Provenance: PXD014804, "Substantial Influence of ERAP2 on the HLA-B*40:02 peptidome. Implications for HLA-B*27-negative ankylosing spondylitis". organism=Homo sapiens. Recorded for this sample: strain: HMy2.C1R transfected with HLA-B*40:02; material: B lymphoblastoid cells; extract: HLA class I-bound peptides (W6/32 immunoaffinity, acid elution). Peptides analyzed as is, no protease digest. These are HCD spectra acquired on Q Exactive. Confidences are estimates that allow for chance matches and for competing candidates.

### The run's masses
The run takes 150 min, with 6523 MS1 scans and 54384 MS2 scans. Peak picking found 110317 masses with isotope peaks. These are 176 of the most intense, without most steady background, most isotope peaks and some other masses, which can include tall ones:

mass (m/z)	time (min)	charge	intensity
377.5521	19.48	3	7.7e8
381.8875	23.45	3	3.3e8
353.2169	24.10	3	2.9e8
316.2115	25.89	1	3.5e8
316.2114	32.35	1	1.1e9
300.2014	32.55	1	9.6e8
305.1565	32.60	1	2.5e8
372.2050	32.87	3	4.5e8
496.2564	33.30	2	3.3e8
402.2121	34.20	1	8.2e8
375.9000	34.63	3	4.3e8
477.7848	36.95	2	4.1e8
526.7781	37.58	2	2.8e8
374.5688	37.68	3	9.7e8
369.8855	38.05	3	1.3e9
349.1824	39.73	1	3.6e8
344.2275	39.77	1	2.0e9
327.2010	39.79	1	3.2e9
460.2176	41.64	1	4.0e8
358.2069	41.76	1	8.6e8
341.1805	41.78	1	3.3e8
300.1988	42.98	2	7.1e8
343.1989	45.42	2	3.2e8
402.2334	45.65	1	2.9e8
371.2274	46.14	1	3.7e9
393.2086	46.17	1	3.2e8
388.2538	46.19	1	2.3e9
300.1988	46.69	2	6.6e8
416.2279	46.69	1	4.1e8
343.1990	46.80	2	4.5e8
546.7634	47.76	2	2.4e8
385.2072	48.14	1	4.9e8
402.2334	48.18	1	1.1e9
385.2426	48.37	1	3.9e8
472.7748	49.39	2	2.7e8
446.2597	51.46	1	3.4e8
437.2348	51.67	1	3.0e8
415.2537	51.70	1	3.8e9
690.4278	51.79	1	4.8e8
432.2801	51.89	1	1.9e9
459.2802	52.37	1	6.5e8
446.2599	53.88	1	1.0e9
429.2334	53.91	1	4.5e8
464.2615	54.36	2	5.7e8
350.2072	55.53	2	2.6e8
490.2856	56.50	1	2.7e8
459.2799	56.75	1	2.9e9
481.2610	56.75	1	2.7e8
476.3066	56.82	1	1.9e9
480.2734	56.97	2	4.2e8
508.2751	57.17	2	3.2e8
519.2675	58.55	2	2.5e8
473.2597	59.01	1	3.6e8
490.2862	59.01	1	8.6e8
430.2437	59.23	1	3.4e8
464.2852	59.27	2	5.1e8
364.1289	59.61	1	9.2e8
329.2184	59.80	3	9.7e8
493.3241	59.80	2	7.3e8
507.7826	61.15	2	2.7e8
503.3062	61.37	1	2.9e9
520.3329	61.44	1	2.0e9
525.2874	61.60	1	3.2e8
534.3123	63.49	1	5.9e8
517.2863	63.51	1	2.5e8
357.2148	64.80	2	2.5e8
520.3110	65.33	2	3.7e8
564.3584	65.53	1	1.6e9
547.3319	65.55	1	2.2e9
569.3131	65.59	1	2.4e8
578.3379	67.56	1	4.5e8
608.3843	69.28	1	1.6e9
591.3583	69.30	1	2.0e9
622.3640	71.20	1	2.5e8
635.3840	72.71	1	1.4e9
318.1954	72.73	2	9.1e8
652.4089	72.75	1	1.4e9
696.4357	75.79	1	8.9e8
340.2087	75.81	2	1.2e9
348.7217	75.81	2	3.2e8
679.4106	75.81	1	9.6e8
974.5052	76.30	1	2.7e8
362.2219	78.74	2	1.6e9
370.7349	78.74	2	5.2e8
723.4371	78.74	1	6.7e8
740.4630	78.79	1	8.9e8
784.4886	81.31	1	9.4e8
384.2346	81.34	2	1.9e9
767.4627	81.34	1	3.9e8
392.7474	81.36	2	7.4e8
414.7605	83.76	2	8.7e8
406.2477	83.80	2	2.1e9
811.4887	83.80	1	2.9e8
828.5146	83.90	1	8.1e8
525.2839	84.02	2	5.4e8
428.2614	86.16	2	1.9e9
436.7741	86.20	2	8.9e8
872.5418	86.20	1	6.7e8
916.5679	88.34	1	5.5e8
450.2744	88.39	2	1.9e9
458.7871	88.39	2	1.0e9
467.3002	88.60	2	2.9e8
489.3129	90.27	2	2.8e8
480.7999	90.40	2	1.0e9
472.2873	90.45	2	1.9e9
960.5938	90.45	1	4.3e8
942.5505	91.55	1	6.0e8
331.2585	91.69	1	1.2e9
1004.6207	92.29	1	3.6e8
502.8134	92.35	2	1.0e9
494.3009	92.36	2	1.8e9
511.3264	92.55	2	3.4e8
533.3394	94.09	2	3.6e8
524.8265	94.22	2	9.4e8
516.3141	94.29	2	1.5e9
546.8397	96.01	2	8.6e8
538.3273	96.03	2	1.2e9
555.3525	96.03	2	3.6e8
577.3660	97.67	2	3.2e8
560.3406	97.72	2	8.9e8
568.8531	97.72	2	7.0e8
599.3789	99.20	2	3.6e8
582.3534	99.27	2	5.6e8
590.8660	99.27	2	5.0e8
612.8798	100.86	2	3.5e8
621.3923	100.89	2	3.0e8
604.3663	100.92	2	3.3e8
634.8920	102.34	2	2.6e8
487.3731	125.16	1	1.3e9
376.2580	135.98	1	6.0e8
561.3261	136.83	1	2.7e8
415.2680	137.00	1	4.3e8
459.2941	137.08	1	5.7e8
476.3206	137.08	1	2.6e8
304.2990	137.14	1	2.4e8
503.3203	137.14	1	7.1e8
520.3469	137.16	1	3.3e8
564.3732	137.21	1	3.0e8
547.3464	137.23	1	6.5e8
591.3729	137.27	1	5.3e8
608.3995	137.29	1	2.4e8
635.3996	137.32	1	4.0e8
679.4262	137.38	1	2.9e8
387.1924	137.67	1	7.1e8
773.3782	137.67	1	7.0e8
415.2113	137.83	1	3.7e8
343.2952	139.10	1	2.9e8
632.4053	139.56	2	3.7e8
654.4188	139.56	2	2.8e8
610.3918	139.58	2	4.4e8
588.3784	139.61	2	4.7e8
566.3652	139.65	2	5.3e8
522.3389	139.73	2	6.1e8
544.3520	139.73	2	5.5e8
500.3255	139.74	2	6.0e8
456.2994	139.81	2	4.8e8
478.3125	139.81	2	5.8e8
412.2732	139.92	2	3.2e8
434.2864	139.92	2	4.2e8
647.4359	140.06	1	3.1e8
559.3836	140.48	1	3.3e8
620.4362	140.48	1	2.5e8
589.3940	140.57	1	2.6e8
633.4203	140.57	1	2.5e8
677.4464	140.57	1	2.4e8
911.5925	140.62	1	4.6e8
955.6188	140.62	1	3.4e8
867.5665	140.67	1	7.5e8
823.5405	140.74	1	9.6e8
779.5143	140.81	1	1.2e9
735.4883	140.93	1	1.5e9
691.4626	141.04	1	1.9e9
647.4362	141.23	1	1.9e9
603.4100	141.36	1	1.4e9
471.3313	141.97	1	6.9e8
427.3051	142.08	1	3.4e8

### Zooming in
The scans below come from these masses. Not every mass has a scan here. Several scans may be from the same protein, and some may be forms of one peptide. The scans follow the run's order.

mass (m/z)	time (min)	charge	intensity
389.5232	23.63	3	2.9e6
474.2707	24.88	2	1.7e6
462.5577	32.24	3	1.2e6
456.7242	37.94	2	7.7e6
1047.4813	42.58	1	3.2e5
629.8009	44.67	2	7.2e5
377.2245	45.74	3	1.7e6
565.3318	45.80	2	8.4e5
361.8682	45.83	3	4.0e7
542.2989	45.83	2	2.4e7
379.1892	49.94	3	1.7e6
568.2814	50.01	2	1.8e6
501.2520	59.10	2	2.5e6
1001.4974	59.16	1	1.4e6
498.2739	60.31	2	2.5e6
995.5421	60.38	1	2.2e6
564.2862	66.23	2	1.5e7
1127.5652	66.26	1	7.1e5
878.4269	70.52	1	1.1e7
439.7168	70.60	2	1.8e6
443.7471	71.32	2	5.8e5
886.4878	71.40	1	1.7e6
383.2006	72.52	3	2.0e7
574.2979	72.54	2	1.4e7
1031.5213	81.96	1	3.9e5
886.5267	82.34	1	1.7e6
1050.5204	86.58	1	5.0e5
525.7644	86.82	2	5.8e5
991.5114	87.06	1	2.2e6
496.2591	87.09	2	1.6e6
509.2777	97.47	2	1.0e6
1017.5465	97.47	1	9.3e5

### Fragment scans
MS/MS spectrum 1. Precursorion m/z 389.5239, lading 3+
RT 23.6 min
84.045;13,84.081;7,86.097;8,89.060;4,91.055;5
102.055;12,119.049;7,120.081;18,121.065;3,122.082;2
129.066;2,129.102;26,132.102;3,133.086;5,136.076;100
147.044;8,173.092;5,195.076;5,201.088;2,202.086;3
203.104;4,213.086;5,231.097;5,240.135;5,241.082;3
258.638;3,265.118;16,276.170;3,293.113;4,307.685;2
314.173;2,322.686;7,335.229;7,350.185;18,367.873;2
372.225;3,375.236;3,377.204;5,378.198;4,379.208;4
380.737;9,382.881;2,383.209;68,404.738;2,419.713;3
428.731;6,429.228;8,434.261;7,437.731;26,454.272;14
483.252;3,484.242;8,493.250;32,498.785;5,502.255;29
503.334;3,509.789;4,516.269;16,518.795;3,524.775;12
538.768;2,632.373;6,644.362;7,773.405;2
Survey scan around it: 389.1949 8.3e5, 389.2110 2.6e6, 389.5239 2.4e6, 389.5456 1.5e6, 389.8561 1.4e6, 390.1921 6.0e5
Ion assignments: {"imm E-H2O": 84.045, "imm K-NH3": 84.081, "imm E": 102.055, "imm F": 120.081, "imm Y": 136.076, "int(ET-CO)": 203.104, "int(ET-H2O)": 213.086, "int(ET)": 231.097, "y4 2+": 258.638, "a2": 265.118, "b2": 293.113, "y5-NH3 2+": 314.173, "y5 2+": 322.686, "y6-H2O 2+": 378.198, "y3": 379.208, "y7 2+": 437.731, "y8-H2O 2+": 493.250, "y8 2+": 502.255, "y4": 516.269, "y5": 644.362, "y6": 773.405}
Peptide call: YETEKHRGF (0.99)
Protein: Peptidyl-prolyl cis-trans isomerase E (PPIE, Q9UNP9)

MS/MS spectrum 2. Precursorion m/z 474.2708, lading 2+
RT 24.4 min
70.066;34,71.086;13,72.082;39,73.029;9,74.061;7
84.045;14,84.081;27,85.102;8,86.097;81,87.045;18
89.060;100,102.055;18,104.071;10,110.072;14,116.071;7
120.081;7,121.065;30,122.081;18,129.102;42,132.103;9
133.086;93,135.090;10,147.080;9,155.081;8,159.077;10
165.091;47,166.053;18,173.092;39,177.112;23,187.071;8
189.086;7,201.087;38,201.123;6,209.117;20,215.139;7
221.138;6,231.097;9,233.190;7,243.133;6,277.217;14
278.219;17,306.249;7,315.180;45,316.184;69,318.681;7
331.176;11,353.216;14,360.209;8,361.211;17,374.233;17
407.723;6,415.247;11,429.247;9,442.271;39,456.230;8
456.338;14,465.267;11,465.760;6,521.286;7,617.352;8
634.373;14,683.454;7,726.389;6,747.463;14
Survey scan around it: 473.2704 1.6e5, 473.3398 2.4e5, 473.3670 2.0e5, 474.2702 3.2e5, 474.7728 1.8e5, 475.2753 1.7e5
Ion assignments: {"imm E-H2O": 84.045, "imm K-NH3": 84.081, "imm L/I": 86.097, "imm E": 102.055, "y1": 166.053, "a2": 173.092, "b2": 201.087, "y6 2+": 374.233, "precursor-CH4SO 2+": 442.271, "precursor-H2O 2+": 465.267, "precursor-NH3 2+": 465.760, "y4": 521.286, "y5-NH3": 617.352, "y5": 634.373, "y6-CH4SO": 683.454, "y6": 747.463}
Peptide call: AEILRKAM[+15.9949] (0.99)
Protein: Annexin A7 (ANXA7, P20073)

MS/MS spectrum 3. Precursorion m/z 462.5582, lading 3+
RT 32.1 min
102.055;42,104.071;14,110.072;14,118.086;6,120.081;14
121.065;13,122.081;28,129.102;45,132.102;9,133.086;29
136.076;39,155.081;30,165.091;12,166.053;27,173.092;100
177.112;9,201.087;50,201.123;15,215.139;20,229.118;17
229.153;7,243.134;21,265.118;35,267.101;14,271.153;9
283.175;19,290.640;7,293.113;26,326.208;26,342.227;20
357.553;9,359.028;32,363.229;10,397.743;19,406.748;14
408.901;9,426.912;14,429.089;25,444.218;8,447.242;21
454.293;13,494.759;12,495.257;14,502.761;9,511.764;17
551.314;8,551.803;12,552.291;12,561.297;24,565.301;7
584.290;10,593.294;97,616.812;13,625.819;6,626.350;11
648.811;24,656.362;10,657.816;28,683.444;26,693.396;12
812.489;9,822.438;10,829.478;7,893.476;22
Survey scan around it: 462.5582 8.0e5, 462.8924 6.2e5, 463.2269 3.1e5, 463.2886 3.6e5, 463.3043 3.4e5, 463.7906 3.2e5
Ion assignments: {"imm E": 102.055, "imm Y": 136.076, "y1": 166.053, "a2": 173.092, "b2": 201.087, "y2": 267.101, "y8 2+": 447.242, "y9-H2O 2+": 502.761, "y9 2+": 511.764, "y10-CH4SO 2+": 561.297, "y5": 565.301, "y10-H2O 2+": 584.290, "y10 2+": 593.294, "y11-CH4SO 2+": 625.819, "y11-H2O 2+": 648.811, "y11 2+": 657.816, "y6": 693.396, "y7": 822.438, "y8-CH4SO": 829.478, "y8": 893.476}
Peptide call: AEYEAEKKGLTM[+15.9949] (0.99)
Protein: Transcriptional regulator ATRX (ATRX, P46100)

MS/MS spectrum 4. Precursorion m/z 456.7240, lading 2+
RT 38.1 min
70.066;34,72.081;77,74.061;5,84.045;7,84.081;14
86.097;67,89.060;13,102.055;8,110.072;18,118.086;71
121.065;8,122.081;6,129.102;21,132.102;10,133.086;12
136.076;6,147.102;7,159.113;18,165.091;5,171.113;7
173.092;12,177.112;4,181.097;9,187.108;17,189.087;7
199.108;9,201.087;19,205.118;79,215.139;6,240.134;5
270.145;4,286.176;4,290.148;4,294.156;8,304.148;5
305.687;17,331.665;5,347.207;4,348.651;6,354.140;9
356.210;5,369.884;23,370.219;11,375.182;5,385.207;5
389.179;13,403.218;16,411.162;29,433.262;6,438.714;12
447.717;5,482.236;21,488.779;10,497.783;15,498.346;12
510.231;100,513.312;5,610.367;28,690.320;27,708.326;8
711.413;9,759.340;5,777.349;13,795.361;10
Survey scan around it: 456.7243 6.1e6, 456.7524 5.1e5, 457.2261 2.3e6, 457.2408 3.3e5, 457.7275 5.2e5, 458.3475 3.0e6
Ion assignments: {"imm P": 70.066, "imm V": 72.081, "imm T": 74.061, "imm E-H2O": 84.045, "imm E": 102.055, "imm H": 110.072, "y1": 118.086, "int(PT-CO)": 171.113, "int(PT-H2O)": 181.097, "y2-H2O": 187.108, "a2": 189.087, "int(PT)": 199.108, "y2": 205.118, "int(HGV)": 294.156, "b6 2+": 304.148, "b3": 354.140, "y4-H2O": 385.207, "b8-H2O 2+": 389.179, "y4": 403.218, "b4": 411.162, "precursor-H2O 2+": 447.717, "a5": 482.236, "b5": 510.231, "b7-H2O": 690.320, "b7": 708.326, "b8-H2O": 777.349, "b8": 795.361}
Peptide call: SEHGVPTSV (0.99)
Protein: Striatin-4 (STRN4, Q9NRL3)

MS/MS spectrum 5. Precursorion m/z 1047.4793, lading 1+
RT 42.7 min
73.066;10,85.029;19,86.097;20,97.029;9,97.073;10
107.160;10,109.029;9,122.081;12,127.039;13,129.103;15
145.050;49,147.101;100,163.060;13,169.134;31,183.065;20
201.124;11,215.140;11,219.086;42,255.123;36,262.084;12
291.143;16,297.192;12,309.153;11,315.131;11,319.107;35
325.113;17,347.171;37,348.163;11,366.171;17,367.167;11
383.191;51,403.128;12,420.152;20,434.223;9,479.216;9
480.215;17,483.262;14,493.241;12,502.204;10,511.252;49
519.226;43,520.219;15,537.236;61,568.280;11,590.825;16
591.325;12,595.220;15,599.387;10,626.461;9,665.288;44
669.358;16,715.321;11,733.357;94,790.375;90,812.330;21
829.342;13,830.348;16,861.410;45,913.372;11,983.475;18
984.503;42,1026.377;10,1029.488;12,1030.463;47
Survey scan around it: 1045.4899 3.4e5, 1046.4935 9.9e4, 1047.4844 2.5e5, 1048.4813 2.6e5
Ion assignments: {"y2-H2O": 201.124, "b4": 315.131, "int(GNM[+15.9949])": 319.107, "y3": 366.171, "y4": 480.215, "b6-H2O": 493.241, "b6": 511.252, "y5-H2O": 519.226, "y5": 537.236, "b7": 568.280, "b8-NH3": 665.288, "y7-CH4SO": 669.358, "y7": 733.357, "y8": 790.375, "b9-NH3": 812.330, "y9": 861.410, "b10-NH3": 913.372, "precursor-NH3": 1030.463}
Peptide call: GEAGPVGNM[+15.9949]TV (0.99)
Protein: General transcription factor 3C polypeptide 2 (GTF3C2, Q8WUA4)

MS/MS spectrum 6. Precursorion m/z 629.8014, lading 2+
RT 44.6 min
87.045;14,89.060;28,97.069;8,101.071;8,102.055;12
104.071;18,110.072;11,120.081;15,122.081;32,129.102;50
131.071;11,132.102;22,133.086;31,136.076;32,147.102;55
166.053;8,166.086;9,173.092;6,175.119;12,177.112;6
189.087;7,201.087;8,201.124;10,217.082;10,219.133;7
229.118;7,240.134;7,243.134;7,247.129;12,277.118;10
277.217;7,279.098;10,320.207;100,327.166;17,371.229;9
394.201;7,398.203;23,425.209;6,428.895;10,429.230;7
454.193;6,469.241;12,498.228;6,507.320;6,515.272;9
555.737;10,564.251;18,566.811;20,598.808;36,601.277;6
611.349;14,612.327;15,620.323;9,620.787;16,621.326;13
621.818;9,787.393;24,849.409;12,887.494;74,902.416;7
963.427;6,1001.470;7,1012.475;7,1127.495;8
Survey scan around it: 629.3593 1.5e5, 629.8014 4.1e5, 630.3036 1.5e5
Ion assignments: {"imm E": 102.055, "y1": 132.102, "imm Y": 136.076, "y2-H2O": 229.118, "b2-H2O": 240.134, "y2": 247.129, "b7 2+": 425.209, "b8-NH3 2+": 498.228, "b9-NH3 2+": 555.737, "b9 2+": 564.251, "precursor-H2O 2+": 620.787, "b7": 849.409, "b8": 1012.475, "b9": 1127.495}
Peptide call: KEKYNADYDL (0.90)
Protein: Metaxin-1 (MTX1, Q13505)

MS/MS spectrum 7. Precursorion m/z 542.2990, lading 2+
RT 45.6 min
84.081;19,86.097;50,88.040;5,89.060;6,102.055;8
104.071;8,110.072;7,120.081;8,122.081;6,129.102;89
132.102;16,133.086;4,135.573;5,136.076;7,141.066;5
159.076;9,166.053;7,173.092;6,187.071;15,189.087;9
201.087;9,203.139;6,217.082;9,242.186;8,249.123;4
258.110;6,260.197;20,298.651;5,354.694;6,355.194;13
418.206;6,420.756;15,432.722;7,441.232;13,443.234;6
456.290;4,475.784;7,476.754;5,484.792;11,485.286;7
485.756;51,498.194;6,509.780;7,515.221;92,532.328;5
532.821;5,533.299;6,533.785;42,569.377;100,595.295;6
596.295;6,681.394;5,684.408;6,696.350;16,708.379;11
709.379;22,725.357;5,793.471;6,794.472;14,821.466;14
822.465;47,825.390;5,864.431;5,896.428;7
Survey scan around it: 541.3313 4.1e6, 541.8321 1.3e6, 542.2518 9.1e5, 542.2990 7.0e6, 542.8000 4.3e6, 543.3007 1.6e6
Ion assignments: {"imm L/I": 86.097, "imm D": 88.040, "imm E": 102.055, "y1": 132.102, "y2": 203.139, "b4 2+": 258.110, "y7 2+": 420.756, "b7-NH3 2+": 432.722, "b7 2+": 441.232, "b8 2+": 476.754, "b4-NH3": 498.194, "b4": 515.221, "precursor-H2O 2+": 533.299, "precursor-NH3 2+": 533.785, "y5": 569.377, "y6": 684.408, "b6": 725.357, "b7-NH3": 864.431}
Peptide call: NERDPIRAL (0.99)
Protein: E3 ISG15--protein ligase HERC5 (HERC5, Q9UII4)

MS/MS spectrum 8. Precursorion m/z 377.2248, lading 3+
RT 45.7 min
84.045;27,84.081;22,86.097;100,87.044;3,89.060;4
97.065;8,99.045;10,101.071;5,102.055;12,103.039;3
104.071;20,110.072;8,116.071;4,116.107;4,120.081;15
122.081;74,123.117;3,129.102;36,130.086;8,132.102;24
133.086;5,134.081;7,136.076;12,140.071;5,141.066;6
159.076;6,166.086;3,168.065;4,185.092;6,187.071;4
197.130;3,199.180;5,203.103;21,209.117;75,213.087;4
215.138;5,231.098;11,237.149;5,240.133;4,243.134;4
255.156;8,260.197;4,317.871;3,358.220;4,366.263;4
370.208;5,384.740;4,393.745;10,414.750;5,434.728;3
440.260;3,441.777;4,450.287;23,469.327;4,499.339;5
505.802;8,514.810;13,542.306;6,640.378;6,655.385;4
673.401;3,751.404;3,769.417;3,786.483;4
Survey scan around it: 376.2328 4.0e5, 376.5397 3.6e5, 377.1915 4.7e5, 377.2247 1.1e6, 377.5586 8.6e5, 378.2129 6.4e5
Ion assignments: {"imm E-H2O": 84.045, "imm K-NH3": 84.081, "imm L/I": 86.097, "imm Q": 101.071, "imm E": 102.055, "y1": 132.102, "a2": 203.103, "b2-H2O": 213.087, "b2": 231.098, "y2": 260.197, "y6-H2O 2+": 384.740, "y6 2+": 393.745, "y7-NH3 2+": 441.777, "y7 2+": 450.287, "y8-H2O 2+": 505.802, "y8 2+": 514.810, "int(RQEK)": 542.306, "y5-H2O": 655.385, "y5": 673.401, "y6": 786.483}
Peptide call: TELIRQEKL (0.99)
Protein: Spectrin beta chain, non-erythrocytic 2 (SPTBN2, O15020)

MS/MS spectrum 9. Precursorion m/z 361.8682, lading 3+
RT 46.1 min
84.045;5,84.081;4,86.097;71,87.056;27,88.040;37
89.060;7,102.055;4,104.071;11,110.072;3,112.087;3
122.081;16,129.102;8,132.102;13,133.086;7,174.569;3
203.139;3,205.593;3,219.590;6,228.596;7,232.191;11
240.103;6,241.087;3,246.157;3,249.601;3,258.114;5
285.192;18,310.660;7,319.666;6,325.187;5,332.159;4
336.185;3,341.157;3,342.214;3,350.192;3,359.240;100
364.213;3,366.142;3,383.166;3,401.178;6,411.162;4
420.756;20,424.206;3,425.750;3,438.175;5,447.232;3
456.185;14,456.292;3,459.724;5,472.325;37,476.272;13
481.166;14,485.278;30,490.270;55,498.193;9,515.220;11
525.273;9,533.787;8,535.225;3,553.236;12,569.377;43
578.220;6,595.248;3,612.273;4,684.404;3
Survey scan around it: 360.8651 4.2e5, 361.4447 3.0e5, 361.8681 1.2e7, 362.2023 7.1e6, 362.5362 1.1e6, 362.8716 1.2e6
The same neutral mass as scan 7, at another charge and at about the same time. The peaks in common include that scan's b4, b4 2+, y1, y2, y5, y6 and y7 2+.
Ion assignments: {"imm E-H2O": 84.045, "imm L/I": 86.097, "a1": 87.056, "imm D": 88.040, "imm E": 102.055, "imm R-NH3": 112.087, "y1": 132.102, "y2": 203.139, "b4-NH3 2+": 249.601, "b4 2+": 258.114, "y5 2+": 285.192, "y3-NH3": 342.214, "y3": 359.240, "b3-NH3": 383.166, "int(ERD)": 401.178, "y7 2+": 420.756, "y4": 472.325, "y8-H2O 2+": 476.272, "y8 2+": 485.278, "b4-NH3": 498.193, "b4": 515.220, "y5": 569.377, "b5-NH3": 595.248, "b5": 612.273, "y6": 684.404}
Peptide call: NERDPIRAL (0.99)
Protein: E3 ISG15--protein ligase HERC5 (HERC5, Q9UII4)

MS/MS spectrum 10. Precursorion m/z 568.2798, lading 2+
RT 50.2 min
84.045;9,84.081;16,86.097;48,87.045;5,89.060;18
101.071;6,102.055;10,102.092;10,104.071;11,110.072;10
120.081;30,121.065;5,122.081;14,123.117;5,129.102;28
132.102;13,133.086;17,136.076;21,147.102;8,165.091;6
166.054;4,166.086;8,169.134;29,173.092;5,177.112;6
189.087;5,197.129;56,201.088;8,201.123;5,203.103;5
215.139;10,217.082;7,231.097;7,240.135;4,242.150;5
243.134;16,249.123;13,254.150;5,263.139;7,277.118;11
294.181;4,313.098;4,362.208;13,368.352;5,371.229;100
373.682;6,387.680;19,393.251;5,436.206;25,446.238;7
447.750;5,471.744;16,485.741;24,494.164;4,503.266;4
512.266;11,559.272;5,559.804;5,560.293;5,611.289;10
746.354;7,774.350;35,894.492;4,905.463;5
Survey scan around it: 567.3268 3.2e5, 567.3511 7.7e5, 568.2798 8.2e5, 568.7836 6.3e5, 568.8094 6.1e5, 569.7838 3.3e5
Ion assignments: {"imm E-H2O": 84.045, "imm E": 102.055, "imm H": 110.072, "imm F": 120.081, "imm Y": 136.076, "y1": 166.086, "a2": 203.103, "b2": 231.097, "y3": 362.208, "b6 2+": 387.680, "b7 2+": 436.206, "b8 2+": 485.741, "precursor-H2O 2+": 559.272, "b5": 611.289, "a6": 746.354, "b6": 774.350, "y7": 905.463}
Peptide call: TESRHYPVF (0.99)
Protein: Double-stranded RNA-specific adenosine deaminase (ADAR, P55265)

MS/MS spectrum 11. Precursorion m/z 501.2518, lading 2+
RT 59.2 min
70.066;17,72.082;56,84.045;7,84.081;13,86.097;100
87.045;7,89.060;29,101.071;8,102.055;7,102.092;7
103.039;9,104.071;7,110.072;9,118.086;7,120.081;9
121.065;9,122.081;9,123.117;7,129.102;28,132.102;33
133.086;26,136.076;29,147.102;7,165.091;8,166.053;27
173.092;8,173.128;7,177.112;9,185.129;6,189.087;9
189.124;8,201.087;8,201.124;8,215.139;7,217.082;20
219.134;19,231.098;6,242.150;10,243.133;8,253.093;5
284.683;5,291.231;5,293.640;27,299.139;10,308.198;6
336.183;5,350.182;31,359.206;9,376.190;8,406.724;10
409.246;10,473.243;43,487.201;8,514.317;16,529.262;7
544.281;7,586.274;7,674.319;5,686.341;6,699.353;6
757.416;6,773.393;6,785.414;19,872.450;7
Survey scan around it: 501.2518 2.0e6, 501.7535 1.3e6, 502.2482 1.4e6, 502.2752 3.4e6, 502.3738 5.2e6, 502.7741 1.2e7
Ion assignments: {"imm P": 70.066, "imm E-H2O": 84.045, "imm L/I": 86.097, "imm Q": 101.071, "imm E": 102.055, "y1": 166.053, "a2": 189.087, "y2-CH4SO": 215.139, "b2": 217.082, "int(PPL)": 308.198, "y3": 376.190, "y4-CH4SO": 409.246, "y4": 473.243, "b5": 529.262, "y5": 544.281}
Peptide call: SELQAPPLM[+15.9949] (0.99)
Protein: MAD2L1-binding protein (MAD2L1BP, Q15013)

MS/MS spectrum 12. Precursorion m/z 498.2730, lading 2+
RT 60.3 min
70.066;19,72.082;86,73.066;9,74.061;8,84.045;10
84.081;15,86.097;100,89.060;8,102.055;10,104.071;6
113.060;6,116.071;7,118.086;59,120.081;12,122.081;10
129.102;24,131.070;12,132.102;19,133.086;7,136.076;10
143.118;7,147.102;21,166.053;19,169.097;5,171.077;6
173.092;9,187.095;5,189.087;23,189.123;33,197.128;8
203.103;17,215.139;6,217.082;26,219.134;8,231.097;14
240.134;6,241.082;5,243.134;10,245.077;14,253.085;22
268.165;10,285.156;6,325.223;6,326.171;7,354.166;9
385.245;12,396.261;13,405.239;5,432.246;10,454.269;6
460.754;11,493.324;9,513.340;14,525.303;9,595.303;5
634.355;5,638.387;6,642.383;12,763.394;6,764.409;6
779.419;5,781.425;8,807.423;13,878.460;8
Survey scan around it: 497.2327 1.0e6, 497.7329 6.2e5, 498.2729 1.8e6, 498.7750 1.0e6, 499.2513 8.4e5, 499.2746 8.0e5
Ion assignments: {"imm P": 70.066, "imm V": 72.082, "a1": 84.045, "imm K-NH3": 84.081, "imm L/I": 86.097, "imm E": 102.055, "y1": 118.086, "y2": 189.123, "int(PV)": 197.128, "int(EI-CO)": 215.139, "b2": 241.082, "int(EI)": 243.134, "int(PVA)": 268.165, "int(KPV)": 325.223, "a3": 326.171, "b3": 354.166, "y4": 385.245, "int(KPVA)": 396.261, "int(EKPV)": 454.269, "y5": 513.340, "y6": 642.383, "b7": 807.423, "b8": 878.460}
Peptide call: [-17.0265]-QEIEKPVAV (0.99)
Protein: Ribonuclease P protein subunit p30 (RPP30, P78346)

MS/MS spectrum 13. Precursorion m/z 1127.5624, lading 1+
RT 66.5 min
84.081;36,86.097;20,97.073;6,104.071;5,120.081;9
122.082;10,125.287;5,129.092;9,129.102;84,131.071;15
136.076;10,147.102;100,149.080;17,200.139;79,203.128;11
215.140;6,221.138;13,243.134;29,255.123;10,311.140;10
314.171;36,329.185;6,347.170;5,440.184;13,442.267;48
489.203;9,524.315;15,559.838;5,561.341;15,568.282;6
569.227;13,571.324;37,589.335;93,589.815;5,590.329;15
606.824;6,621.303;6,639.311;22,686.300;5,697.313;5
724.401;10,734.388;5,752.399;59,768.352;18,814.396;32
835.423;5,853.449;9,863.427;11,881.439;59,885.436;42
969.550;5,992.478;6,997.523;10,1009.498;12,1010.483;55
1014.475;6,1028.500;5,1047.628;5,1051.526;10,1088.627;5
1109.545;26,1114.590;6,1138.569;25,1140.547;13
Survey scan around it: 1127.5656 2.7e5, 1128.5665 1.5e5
Ion assignments: {"imm K-NH3": 84.081, "imm L/I": 86.097, "imm F": 120.081, "imm Y": 136.076, "int(AK)": 200.139, "a2": 215.140, "b2": 243.134, "int(FY)": 311.140, "b3": 314.171, "int(FYE)": 440.184, "b4": 442.267, "a5": 561.341, "int(FYEE)": 569.227, "b5-H2O": 571.324, "b5": 589.335, "y5": 686.300, "a6": 724.401, "b6-H2O": 734.388, "b6": 752.399, "y6": 814.396, "a7": 853.449, "b7-H2O": 863.427, "b7": 881.439, "y7": 885.436, "b8-H2O": 992.478, "b8": 1010.483, "y8": 1014.475, "precursor-H2O": 1109.545}
Peptide call: IEAKFYEEV (0.99)
Protein: Nucleosome assembly protein 1-like 1 (NAP1L1, P55209) (or a close relative)

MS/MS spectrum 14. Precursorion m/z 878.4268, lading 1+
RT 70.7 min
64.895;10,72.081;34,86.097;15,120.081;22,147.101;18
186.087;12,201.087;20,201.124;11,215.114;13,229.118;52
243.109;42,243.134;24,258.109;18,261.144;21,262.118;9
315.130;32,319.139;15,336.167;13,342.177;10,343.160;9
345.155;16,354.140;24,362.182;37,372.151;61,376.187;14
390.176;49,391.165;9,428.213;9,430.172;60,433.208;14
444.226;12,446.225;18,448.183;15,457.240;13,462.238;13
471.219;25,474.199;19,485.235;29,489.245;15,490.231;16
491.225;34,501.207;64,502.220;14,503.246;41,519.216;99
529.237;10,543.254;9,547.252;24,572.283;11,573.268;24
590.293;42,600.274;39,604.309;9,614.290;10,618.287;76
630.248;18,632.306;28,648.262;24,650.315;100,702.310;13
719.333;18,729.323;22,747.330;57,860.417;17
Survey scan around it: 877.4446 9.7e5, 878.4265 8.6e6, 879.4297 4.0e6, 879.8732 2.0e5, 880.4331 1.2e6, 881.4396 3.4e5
Ion assignments: {"imm V": 72.081, "imm L/I": 86.097, "imm F": 120.081, "int(GGA)": 186.087, "a2": 201.124, "b2": 229.118, "int(GGGA)": 243.109, "y2-H2O": 243.134, "int(GAE)": 258.109, "y2": 261.144, "int(FGG)": 262.118, "int(GGAE)": 315.130, "int(FGGG)": 319.139, "b3": 376.187, "y5-H2O": 428.213, "b4": 433.208, "y5": 446.225, "a5": 462.238, "y6-H2O": 485.235, "b5": 490.231, "y6": 503.246, "b6-H2O": 529.237, "b6": 547.252, "a7": 590.293, "b7-H2O": 600.274, "b7": 618.287, "y7-H2O": 632.306, "y7": 650.315, "a8": 719.333, "b8-H2O": 729.323, "b8": 747.330, "precursor-H2O": 860.417}
Peptide call: VEFGGGAEL (0.99)
Protein: Ubiquitin-related modifier 1 (URM1, Q9BTM9)

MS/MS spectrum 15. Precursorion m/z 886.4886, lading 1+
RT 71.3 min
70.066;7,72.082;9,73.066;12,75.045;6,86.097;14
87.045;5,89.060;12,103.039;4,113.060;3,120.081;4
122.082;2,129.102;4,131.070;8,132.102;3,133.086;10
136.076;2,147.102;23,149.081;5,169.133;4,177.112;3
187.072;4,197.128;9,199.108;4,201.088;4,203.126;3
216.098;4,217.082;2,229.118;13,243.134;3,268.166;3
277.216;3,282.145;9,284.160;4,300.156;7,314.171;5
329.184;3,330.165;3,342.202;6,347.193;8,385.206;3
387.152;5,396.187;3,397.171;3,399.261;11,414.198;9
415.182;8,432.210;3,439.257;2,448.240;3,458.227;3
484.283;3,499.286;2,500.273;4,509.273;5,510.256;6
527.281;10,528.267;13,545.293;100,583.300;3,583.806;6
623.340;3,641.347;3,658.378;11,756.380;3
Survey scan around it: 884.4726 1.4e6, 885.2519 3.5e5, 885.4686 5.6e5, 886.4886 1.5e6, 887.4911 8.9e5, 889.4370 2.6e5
Ion assignments: {"imm P": 70.066, "imm V": 72.082, "imm L/I": 86.097, "y1": 132.102, "int(PT)": 199.108, "int(TN)": 216.098, "b2": 229.118, "int(EI)": 243.134, "int(PTT-H2O)": 282.145, "int(PTT)": 300.156, "y3-H2O": 329.184, "b3": 342.202, "y3": 347.193, "int(PTTN)": 414.198, "b4": 439.257, "y4": 448.240, "y5-H2O": 527.281, "y5-NH3": 528.267, "y5": 545.293, "b6-H2O": 623.340, "b6": 641.347, "y6": 658.378}
Peptide call: VEIPTTNL (0.99)
Protein: Zinc finger protein 292 (ZNF292, O60281)

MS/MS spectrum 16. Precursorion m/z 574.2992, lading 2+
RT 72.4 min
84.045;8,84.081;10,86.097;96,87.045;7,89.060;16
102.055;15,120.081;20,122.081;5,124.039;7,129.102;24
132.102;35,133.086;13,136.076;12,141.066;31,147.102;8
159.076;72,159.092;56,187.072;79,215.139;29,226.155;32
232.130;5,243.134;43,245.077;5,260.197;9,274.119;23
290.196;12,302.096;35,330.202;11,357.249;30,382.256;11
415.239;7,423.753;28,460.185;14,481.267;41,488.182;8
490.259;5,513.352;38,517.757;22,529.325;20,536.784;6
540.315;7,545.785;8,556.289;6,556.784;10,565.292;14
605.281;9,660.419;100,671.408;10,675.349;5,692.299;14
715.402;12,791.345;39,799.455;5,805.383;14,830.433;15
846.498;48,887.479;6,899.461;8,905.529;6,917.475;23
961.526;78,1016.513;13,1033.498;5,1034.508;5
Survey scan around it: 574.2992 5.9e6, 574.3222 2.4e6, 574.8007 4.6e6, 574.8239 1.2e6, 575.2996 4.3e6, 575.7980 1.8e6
Ion assignments: {"imm E-H2O": 84.045, "imm K-NH3": 84.081, "imm L/I": 86.097, "imm E": 102.055, "imm F": 120.081, "y1": 132.102, "a2": 159.076, "imm W": 159.092, "b2": 187.072, "int(PK)": 226.155, "int(ED)": 245.077, "y2": 260.197, "b3": 302.096, "y3": 357.249, "int(RPK)": 382.256, "y6-NH3 2+": 415.239, "y6 2+": 423.753, "a4": 460.185, "y7 2+": 481.267, "b4": 488.182, "int(WFR)": 490.259, "y4": 513.352, "int(FRPK)": 529.325, "y8-H2O 2+": 536.784, "y8 2+": 545.785, "precursor-H2O 2+": 565.292, "int(DWFR)": 605.281, "y5": 660.419, "b6": 791.345, "y6": 846.498, "y7": 961.526}
Peptide call: GEDWFRPKL (0.99)
Protein: MAD2L1-binding protein (MAD2L1BP, Q15013)

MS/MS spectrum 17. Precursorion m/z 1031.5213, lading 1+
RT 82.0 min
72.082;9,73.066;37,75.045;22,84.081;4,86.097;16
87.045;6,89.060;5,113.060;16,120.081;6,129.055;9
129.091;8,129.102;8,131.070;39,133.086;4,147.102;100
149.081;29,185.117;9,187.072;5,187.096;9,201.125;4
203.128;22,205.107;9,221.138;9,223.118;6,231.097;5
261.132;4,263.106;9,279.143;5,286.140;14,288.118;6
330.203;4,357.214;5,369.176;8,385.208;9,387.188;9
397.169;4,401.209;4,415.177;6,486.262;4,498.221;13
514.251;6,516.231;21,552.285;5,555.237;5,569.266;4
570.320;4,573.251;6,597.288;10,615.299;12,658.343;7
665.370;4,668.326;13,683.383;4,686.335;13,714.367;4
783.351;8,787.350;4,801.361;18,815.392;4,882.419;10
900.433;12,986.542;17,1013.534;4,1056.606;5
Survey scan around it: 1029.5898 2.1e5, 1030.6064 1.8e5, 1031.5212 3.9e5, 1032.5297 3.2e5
Ion assignments: {"imm V": 72.082, "imm L/I": 86.097, "b2": 187.072, "b3": 286.140, "int(TEG)": 288.118, "int(GLDV)": 385.208, "b4": 387.188, "b5-H2O": 498.221, "b5": 516.231, "b6-H2O": 555.237, "b6": 573.251, "a7": 658.343, "b7-H2O": 668.326, "b7": 686.335, "b8-H2O": 783.351, "b8": 801.361, "b9-H2O": 882.419, "b9": 900.433}
Peptide call: GEVTEGLDVL (0.99)
Protein: Peptidyl-prolyl cis-trans isomerase E (PPIE, Q9UNP9)

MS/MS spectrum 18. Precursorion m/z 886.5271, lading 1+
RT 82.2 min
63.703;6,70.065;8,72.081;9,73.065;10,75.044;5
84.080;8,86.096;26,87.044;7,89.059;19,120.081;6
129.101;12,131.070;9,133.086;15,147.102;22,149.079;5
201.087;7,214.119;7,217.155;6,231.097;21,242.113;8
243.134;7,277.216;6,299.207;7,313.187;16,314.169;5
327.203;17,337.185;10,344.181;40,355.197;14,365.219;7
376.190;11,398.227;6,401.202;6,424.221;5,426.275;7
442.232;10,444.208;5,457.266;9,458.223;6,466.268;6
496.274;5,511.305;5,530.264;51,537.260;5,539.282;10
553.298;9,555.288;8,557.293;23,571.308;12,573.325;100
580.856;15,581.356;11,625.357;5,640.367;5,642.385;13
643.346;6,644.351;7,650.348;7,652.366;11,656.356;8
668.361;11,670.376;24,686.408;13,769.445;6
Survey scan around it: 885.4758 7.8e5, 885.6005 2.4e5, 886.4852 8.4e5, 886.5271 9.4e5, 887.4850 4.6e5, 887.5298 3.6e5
Ion assignments: {"imm V": 72.081, "imm L/I": 86.096, "int(GGV)": 214.119, "y2": 217.155, "b2": 231.097, "int(GGVV)": 313.187, "int(IGGV)": 327.203, "b3": 344.181, "b4": 457.266, "b5-H2O": 496.274, "b6-H2O": 553.298, "b6": 571.308, "a7": 642.385, "b7-H2O": 652.366, "b7": 670.376, "b8": 769.445}
Peptide call: TEIIGGVVV (0.99)
Protein: Pleckstrin homology domain-containing family A member 2 (PLEKHA2, Q9HB19)
Probable second peptide in the scan: AELPGSLSL, 1+, precursor 886.49. Ions: b2 201.087, b3 314.169, y6 573.325, b7 668.361, y7 686.408

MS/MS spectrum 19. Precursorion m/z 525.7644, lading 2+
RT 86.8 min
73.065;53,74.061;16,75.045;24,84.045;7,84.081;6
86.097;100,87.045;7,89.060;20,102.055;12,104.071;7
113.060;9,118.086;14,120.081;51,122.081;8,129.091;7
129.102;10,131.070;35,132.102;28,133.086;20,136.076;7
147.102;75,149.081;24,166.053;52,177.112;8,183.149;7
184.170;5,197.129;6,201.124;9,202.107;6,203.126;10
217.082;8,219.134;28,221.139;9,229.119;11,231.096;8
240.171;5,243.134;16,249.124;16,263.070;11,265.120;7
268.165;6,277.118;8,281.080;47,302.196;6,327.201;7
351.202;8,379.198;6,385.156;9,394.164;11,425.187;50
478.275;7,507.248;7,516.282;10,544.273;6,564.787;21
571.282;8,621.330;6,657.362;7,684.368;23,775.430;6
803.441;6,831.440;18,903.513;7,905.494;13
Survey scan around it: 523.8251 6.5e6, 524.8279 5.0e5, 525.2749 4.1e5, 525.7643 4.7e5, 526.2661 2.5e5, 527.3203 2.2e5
Ion assignments: {"imm E-H2O": 84.045, "imm L/I": 86.097, "imm E": 102.055, "imm F": 120.081, "y1": 166.053, "y2-CH4SO": 217.082, "a2": 249.124, "y2-H2O": 263.070, "int(GPI)": 268.165, "b2": 277.118, "y2": 281.080, "y3": 394.164, "y4": 507.248, "a5": 516.282, "b5": 544.273, "b6": 657.362}
Peptide call: FEGPILLDM[+15.9949] (0.99)
Protein: Zinc finger protein 292 (ZNF292, O60281)

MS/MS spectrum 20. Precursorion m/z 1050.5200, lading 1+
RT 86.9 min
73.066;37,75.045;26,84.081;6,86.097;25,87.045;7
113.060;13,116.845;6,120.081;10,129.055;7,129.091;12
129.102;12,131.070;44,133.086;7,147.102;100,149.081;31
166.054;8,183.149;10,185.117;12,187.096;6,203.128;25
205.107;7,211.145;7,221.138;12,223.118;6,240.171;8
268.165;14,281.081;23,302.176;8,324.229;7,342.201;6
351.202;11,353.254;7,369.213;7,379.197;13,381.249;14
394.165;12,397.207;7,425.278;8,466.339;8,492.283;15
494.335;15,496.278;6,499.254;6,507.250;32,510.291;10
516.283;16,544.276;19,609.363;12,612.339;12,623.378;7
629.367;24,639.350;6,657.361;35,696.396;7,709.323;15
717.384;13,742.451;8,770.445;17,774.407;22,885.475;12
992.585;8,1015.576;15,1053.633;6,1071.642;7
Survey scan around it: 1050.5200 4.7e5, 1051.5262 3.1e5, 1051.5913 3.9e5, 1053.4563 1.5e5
Same neutral mass as scan 19, at another charge and at about the same time. The peaks in common include that scan's b5, b6, y1, y2, y3 and y4.
Ion assignments: {"imm L/I": 86.097, "imm F": 120.081, "y1": 166.054, "int(GPI)": 268.165, "y2": 281.081, "int(PIL)": 324.229, "int(LLD)": 342.201, "int(GPIL)": 381.249, "y3": 394.165, "int(EGPI)": 397.207, "y4": 507.250, "a5": 516.283, "b5": 544.276, "a6": 629.367, "b6-H2O": 639.350, "b6": 657.361, "y6": 717.384, "a7": 742.451, "b7": 770.445, "y7": 774.407, "b8": 885.475}
Peptide call: FEGPILLDM[+15.9949] (0.99)
Protein: Zinc finger protein 292 (ZNF292, O60281)

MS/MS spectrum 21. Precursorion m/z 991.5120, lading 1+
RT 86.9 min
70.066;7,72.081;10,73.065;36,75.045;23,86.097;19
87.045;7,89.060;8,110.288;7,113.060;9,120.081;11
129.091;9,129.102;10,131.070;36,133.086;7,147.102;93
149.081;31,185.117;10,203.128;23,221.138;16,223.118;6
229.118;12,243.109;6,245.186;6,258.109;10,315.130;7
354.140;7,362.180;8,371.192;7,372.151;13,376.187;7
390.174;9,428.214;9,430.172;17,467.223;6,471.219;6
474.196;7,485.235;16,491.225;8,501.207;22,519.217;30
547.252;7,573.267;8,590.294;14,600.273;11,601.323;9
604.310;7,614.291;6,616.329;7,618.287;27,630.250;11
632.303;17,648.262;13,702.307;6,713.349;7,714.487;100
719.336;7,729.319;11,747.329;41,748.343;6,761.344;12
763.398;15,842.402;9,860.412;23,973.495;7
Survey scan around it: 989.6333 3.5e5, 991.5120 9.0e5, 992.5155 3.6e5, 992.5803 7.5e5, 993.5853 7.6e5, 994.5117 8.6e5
Against scan 14, the neutral mass is about 113.09 Da heavier. Shared peaks include scan 14's b2, b3, b6, b7 and b8. Moved by the same mass: that scan's y6 to 616.329 (y7 here), y7 to 763.398 (y8 here).
Ion assignments: {"imm V": 72.081, "imm L/I": 86.097, "imm F": 120.081, "b2": 229.118, "int(GGGA)": 243.109, "y2": 245.186, "int(GAE)": 258.109, "int(GGAE)": 315.130, "int(GAEL)": 371.192, "b3": 376.187, "b6": 547.252, "a7": 590.294, "b7-H2O": 600.273, "y7": 616.329, "b7": 618.287, "a8": 719.336, "b8-H2O": 729.319, "b8": 747.329, "y8": 763.398, "b9-H2O": 842.402, "b9": 860.412, "precursor-H2O": 973.495}
Peptide call: VEFGGGAELL (0.99)
Protein: Ubiquitin-related modifier 1 (URM1, Q9BTM9)

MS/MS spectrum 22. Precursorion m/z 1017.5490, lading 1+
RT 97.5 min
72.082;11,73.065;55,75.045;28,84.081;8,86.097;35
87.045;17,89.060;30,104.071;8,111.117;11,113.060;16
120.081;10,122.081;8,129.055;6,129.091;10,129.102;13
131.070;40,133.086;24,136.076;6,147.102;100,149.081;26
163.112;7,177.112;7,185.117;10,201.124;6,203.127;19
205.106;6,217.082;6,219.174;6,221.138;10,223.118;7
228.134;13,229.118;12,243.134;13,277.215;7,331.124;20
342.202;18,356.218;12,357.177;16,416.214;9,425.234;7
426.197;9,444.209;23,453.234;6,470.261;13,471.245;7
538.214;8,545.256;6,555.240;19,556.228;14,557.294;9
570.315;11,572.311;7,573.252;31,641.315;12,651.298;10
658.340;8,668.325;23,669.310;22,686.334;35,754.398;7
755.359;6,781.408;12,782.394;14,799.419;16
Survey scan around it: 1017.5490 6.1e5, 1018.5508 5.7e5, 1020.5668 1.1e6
Ion assignments: {"imm L/I": 86.097, "y2-H2O": 201.124, "b2": 217.082, "b3": 331.124, "int(LEL)": 356.218, "int(ENL)": 357.177, "a4": 416.214, "b4-H2O": 426.197, "b4": 444.209, "int(NLEL)": 470.261, "a5": 545.256, "b5-H2O": 555.240, "b5-NH3": 556.228, "b5": 573.252, "a6": 658.340, "b6-H2O": 668.325, "b6-NH3": 669.310, "b6": 686.334, "b7-H2O": 781.408, "b7-NH3": 782.394, "b7": 799.419}
Peptide call: SENLELLSL (0.95)
Protein: Hyccin (HYCC1, Q9BYI3)

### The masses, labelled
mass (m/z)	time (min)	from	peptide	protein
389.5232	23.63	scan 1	YETEKHRGF	PPIE
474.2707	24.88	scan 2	AEILRKAM[+15.9949]	ANXA7
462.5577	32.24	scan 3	AEYEAEKKGLTM[+15.9949]	ATRX
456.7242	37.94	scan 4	SEHGVPTSV	STRN4
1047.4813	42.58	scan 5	GEAGPVGNM[+15.9949]TV	GTF3C2
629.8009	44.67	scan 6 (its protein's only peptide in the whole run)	KEKYNADYDL	MTX1 (rests on one peptide)
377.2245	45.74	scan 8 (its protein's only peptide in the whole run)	TELIRQEKL	SPTBN2 (rests on one peptide)
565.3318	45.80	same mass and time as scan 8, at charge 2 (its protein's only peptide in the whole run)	TELIRQEKL	SPTBN2 (rests on one peptide)
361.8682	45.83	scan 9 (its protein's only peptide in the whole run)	NERDPIRAL	HERC5 (rests on one peptide)
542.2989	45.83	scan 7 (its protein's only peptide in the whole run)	NERDPIRAL	HERC5 (rests on one peptide)
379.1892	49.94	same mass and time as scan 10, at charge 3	TESRHYPVF	ADAR
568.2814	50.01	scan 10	TESRHYPVF	ADAR
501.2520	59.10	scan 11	SELQAPPLM[+15.9949]	MAD2L1BP
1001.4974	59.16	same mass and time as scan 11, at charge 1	SELQAPPLM[+15.9949]	MAD2L1BP
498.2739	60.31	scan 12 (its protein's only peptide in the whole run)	[-17.0265]-QEIEKPVAV	RPP30 (rests on one peptide)
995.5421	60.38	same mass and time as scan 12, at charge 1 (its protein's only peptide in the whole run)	[-17.0265]-QEIEKPVAV	RPP30 (rests on one peptide)
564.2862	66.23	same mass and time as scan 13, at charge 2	IEAKFYEEV	NAP1L1 (or a close relative)
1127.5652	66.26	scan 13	IEAKFYEEV	NAP1L1 (or a close relative)
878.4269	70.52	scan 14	VEFGGGAEL	URM1
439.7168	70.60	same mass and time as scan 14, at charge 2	VEFGGGAEL	URM1
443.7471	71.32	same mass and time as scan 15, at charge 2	VEIPTTNL	ZNF292
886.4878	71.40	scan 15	VEIPTTNL	ZNF292
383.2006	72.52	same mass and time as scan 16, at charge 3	GEDWFRPKL	MAD2L1BP
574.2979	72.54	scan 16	GEDWFRPKL	MAD2L1BP
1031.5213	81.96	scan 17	GEVTEGLDVL	PPIE
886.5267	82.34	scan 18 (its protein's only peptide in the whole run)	TEIIGGVVV	PLEKHA2 (rests on one peptide)
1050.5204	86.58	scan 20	FEGPILLDM[+15.9949]	ZNF292
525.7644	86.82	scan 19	FEGPILLDM[+15.9949]	ZNF292
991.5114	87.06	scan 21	VEFGGGAELL	URM1
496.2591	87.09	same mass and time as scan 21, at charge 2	VEFGGGAELL	URM1
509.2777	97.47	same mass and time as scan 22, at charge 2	SENLELLSL	HYCC1
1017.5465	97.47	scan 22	SENLELLSL	HYCC1

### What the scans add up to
- Scans 1 and 17: 2 peptides of Peptidyl-prolyl cis-trans isomerase E (PPIE, Q9UNP9). These scans cover residues 41-49 and 266-275 of its 301 residues.
- Scans 11 and 16: 2 peptides of MAD2L1-binding protein (MAD2L1BP, Q15013). These scans cover residues 201-209 and 222-230 of its 274 residues.
- Scans 14 and 21: 2 peptides of Ubiquitin-related modifier 1 (URM1, Q9BTM9). These scans cover residues 9-18 of its 101 residues.
- Scans 15, 19 and 20: 2 peptides of Zinc finger protein 292 (ZNF292, O60281). These scans cover residues 186-194 and 1662-1669 of its 2723 residues.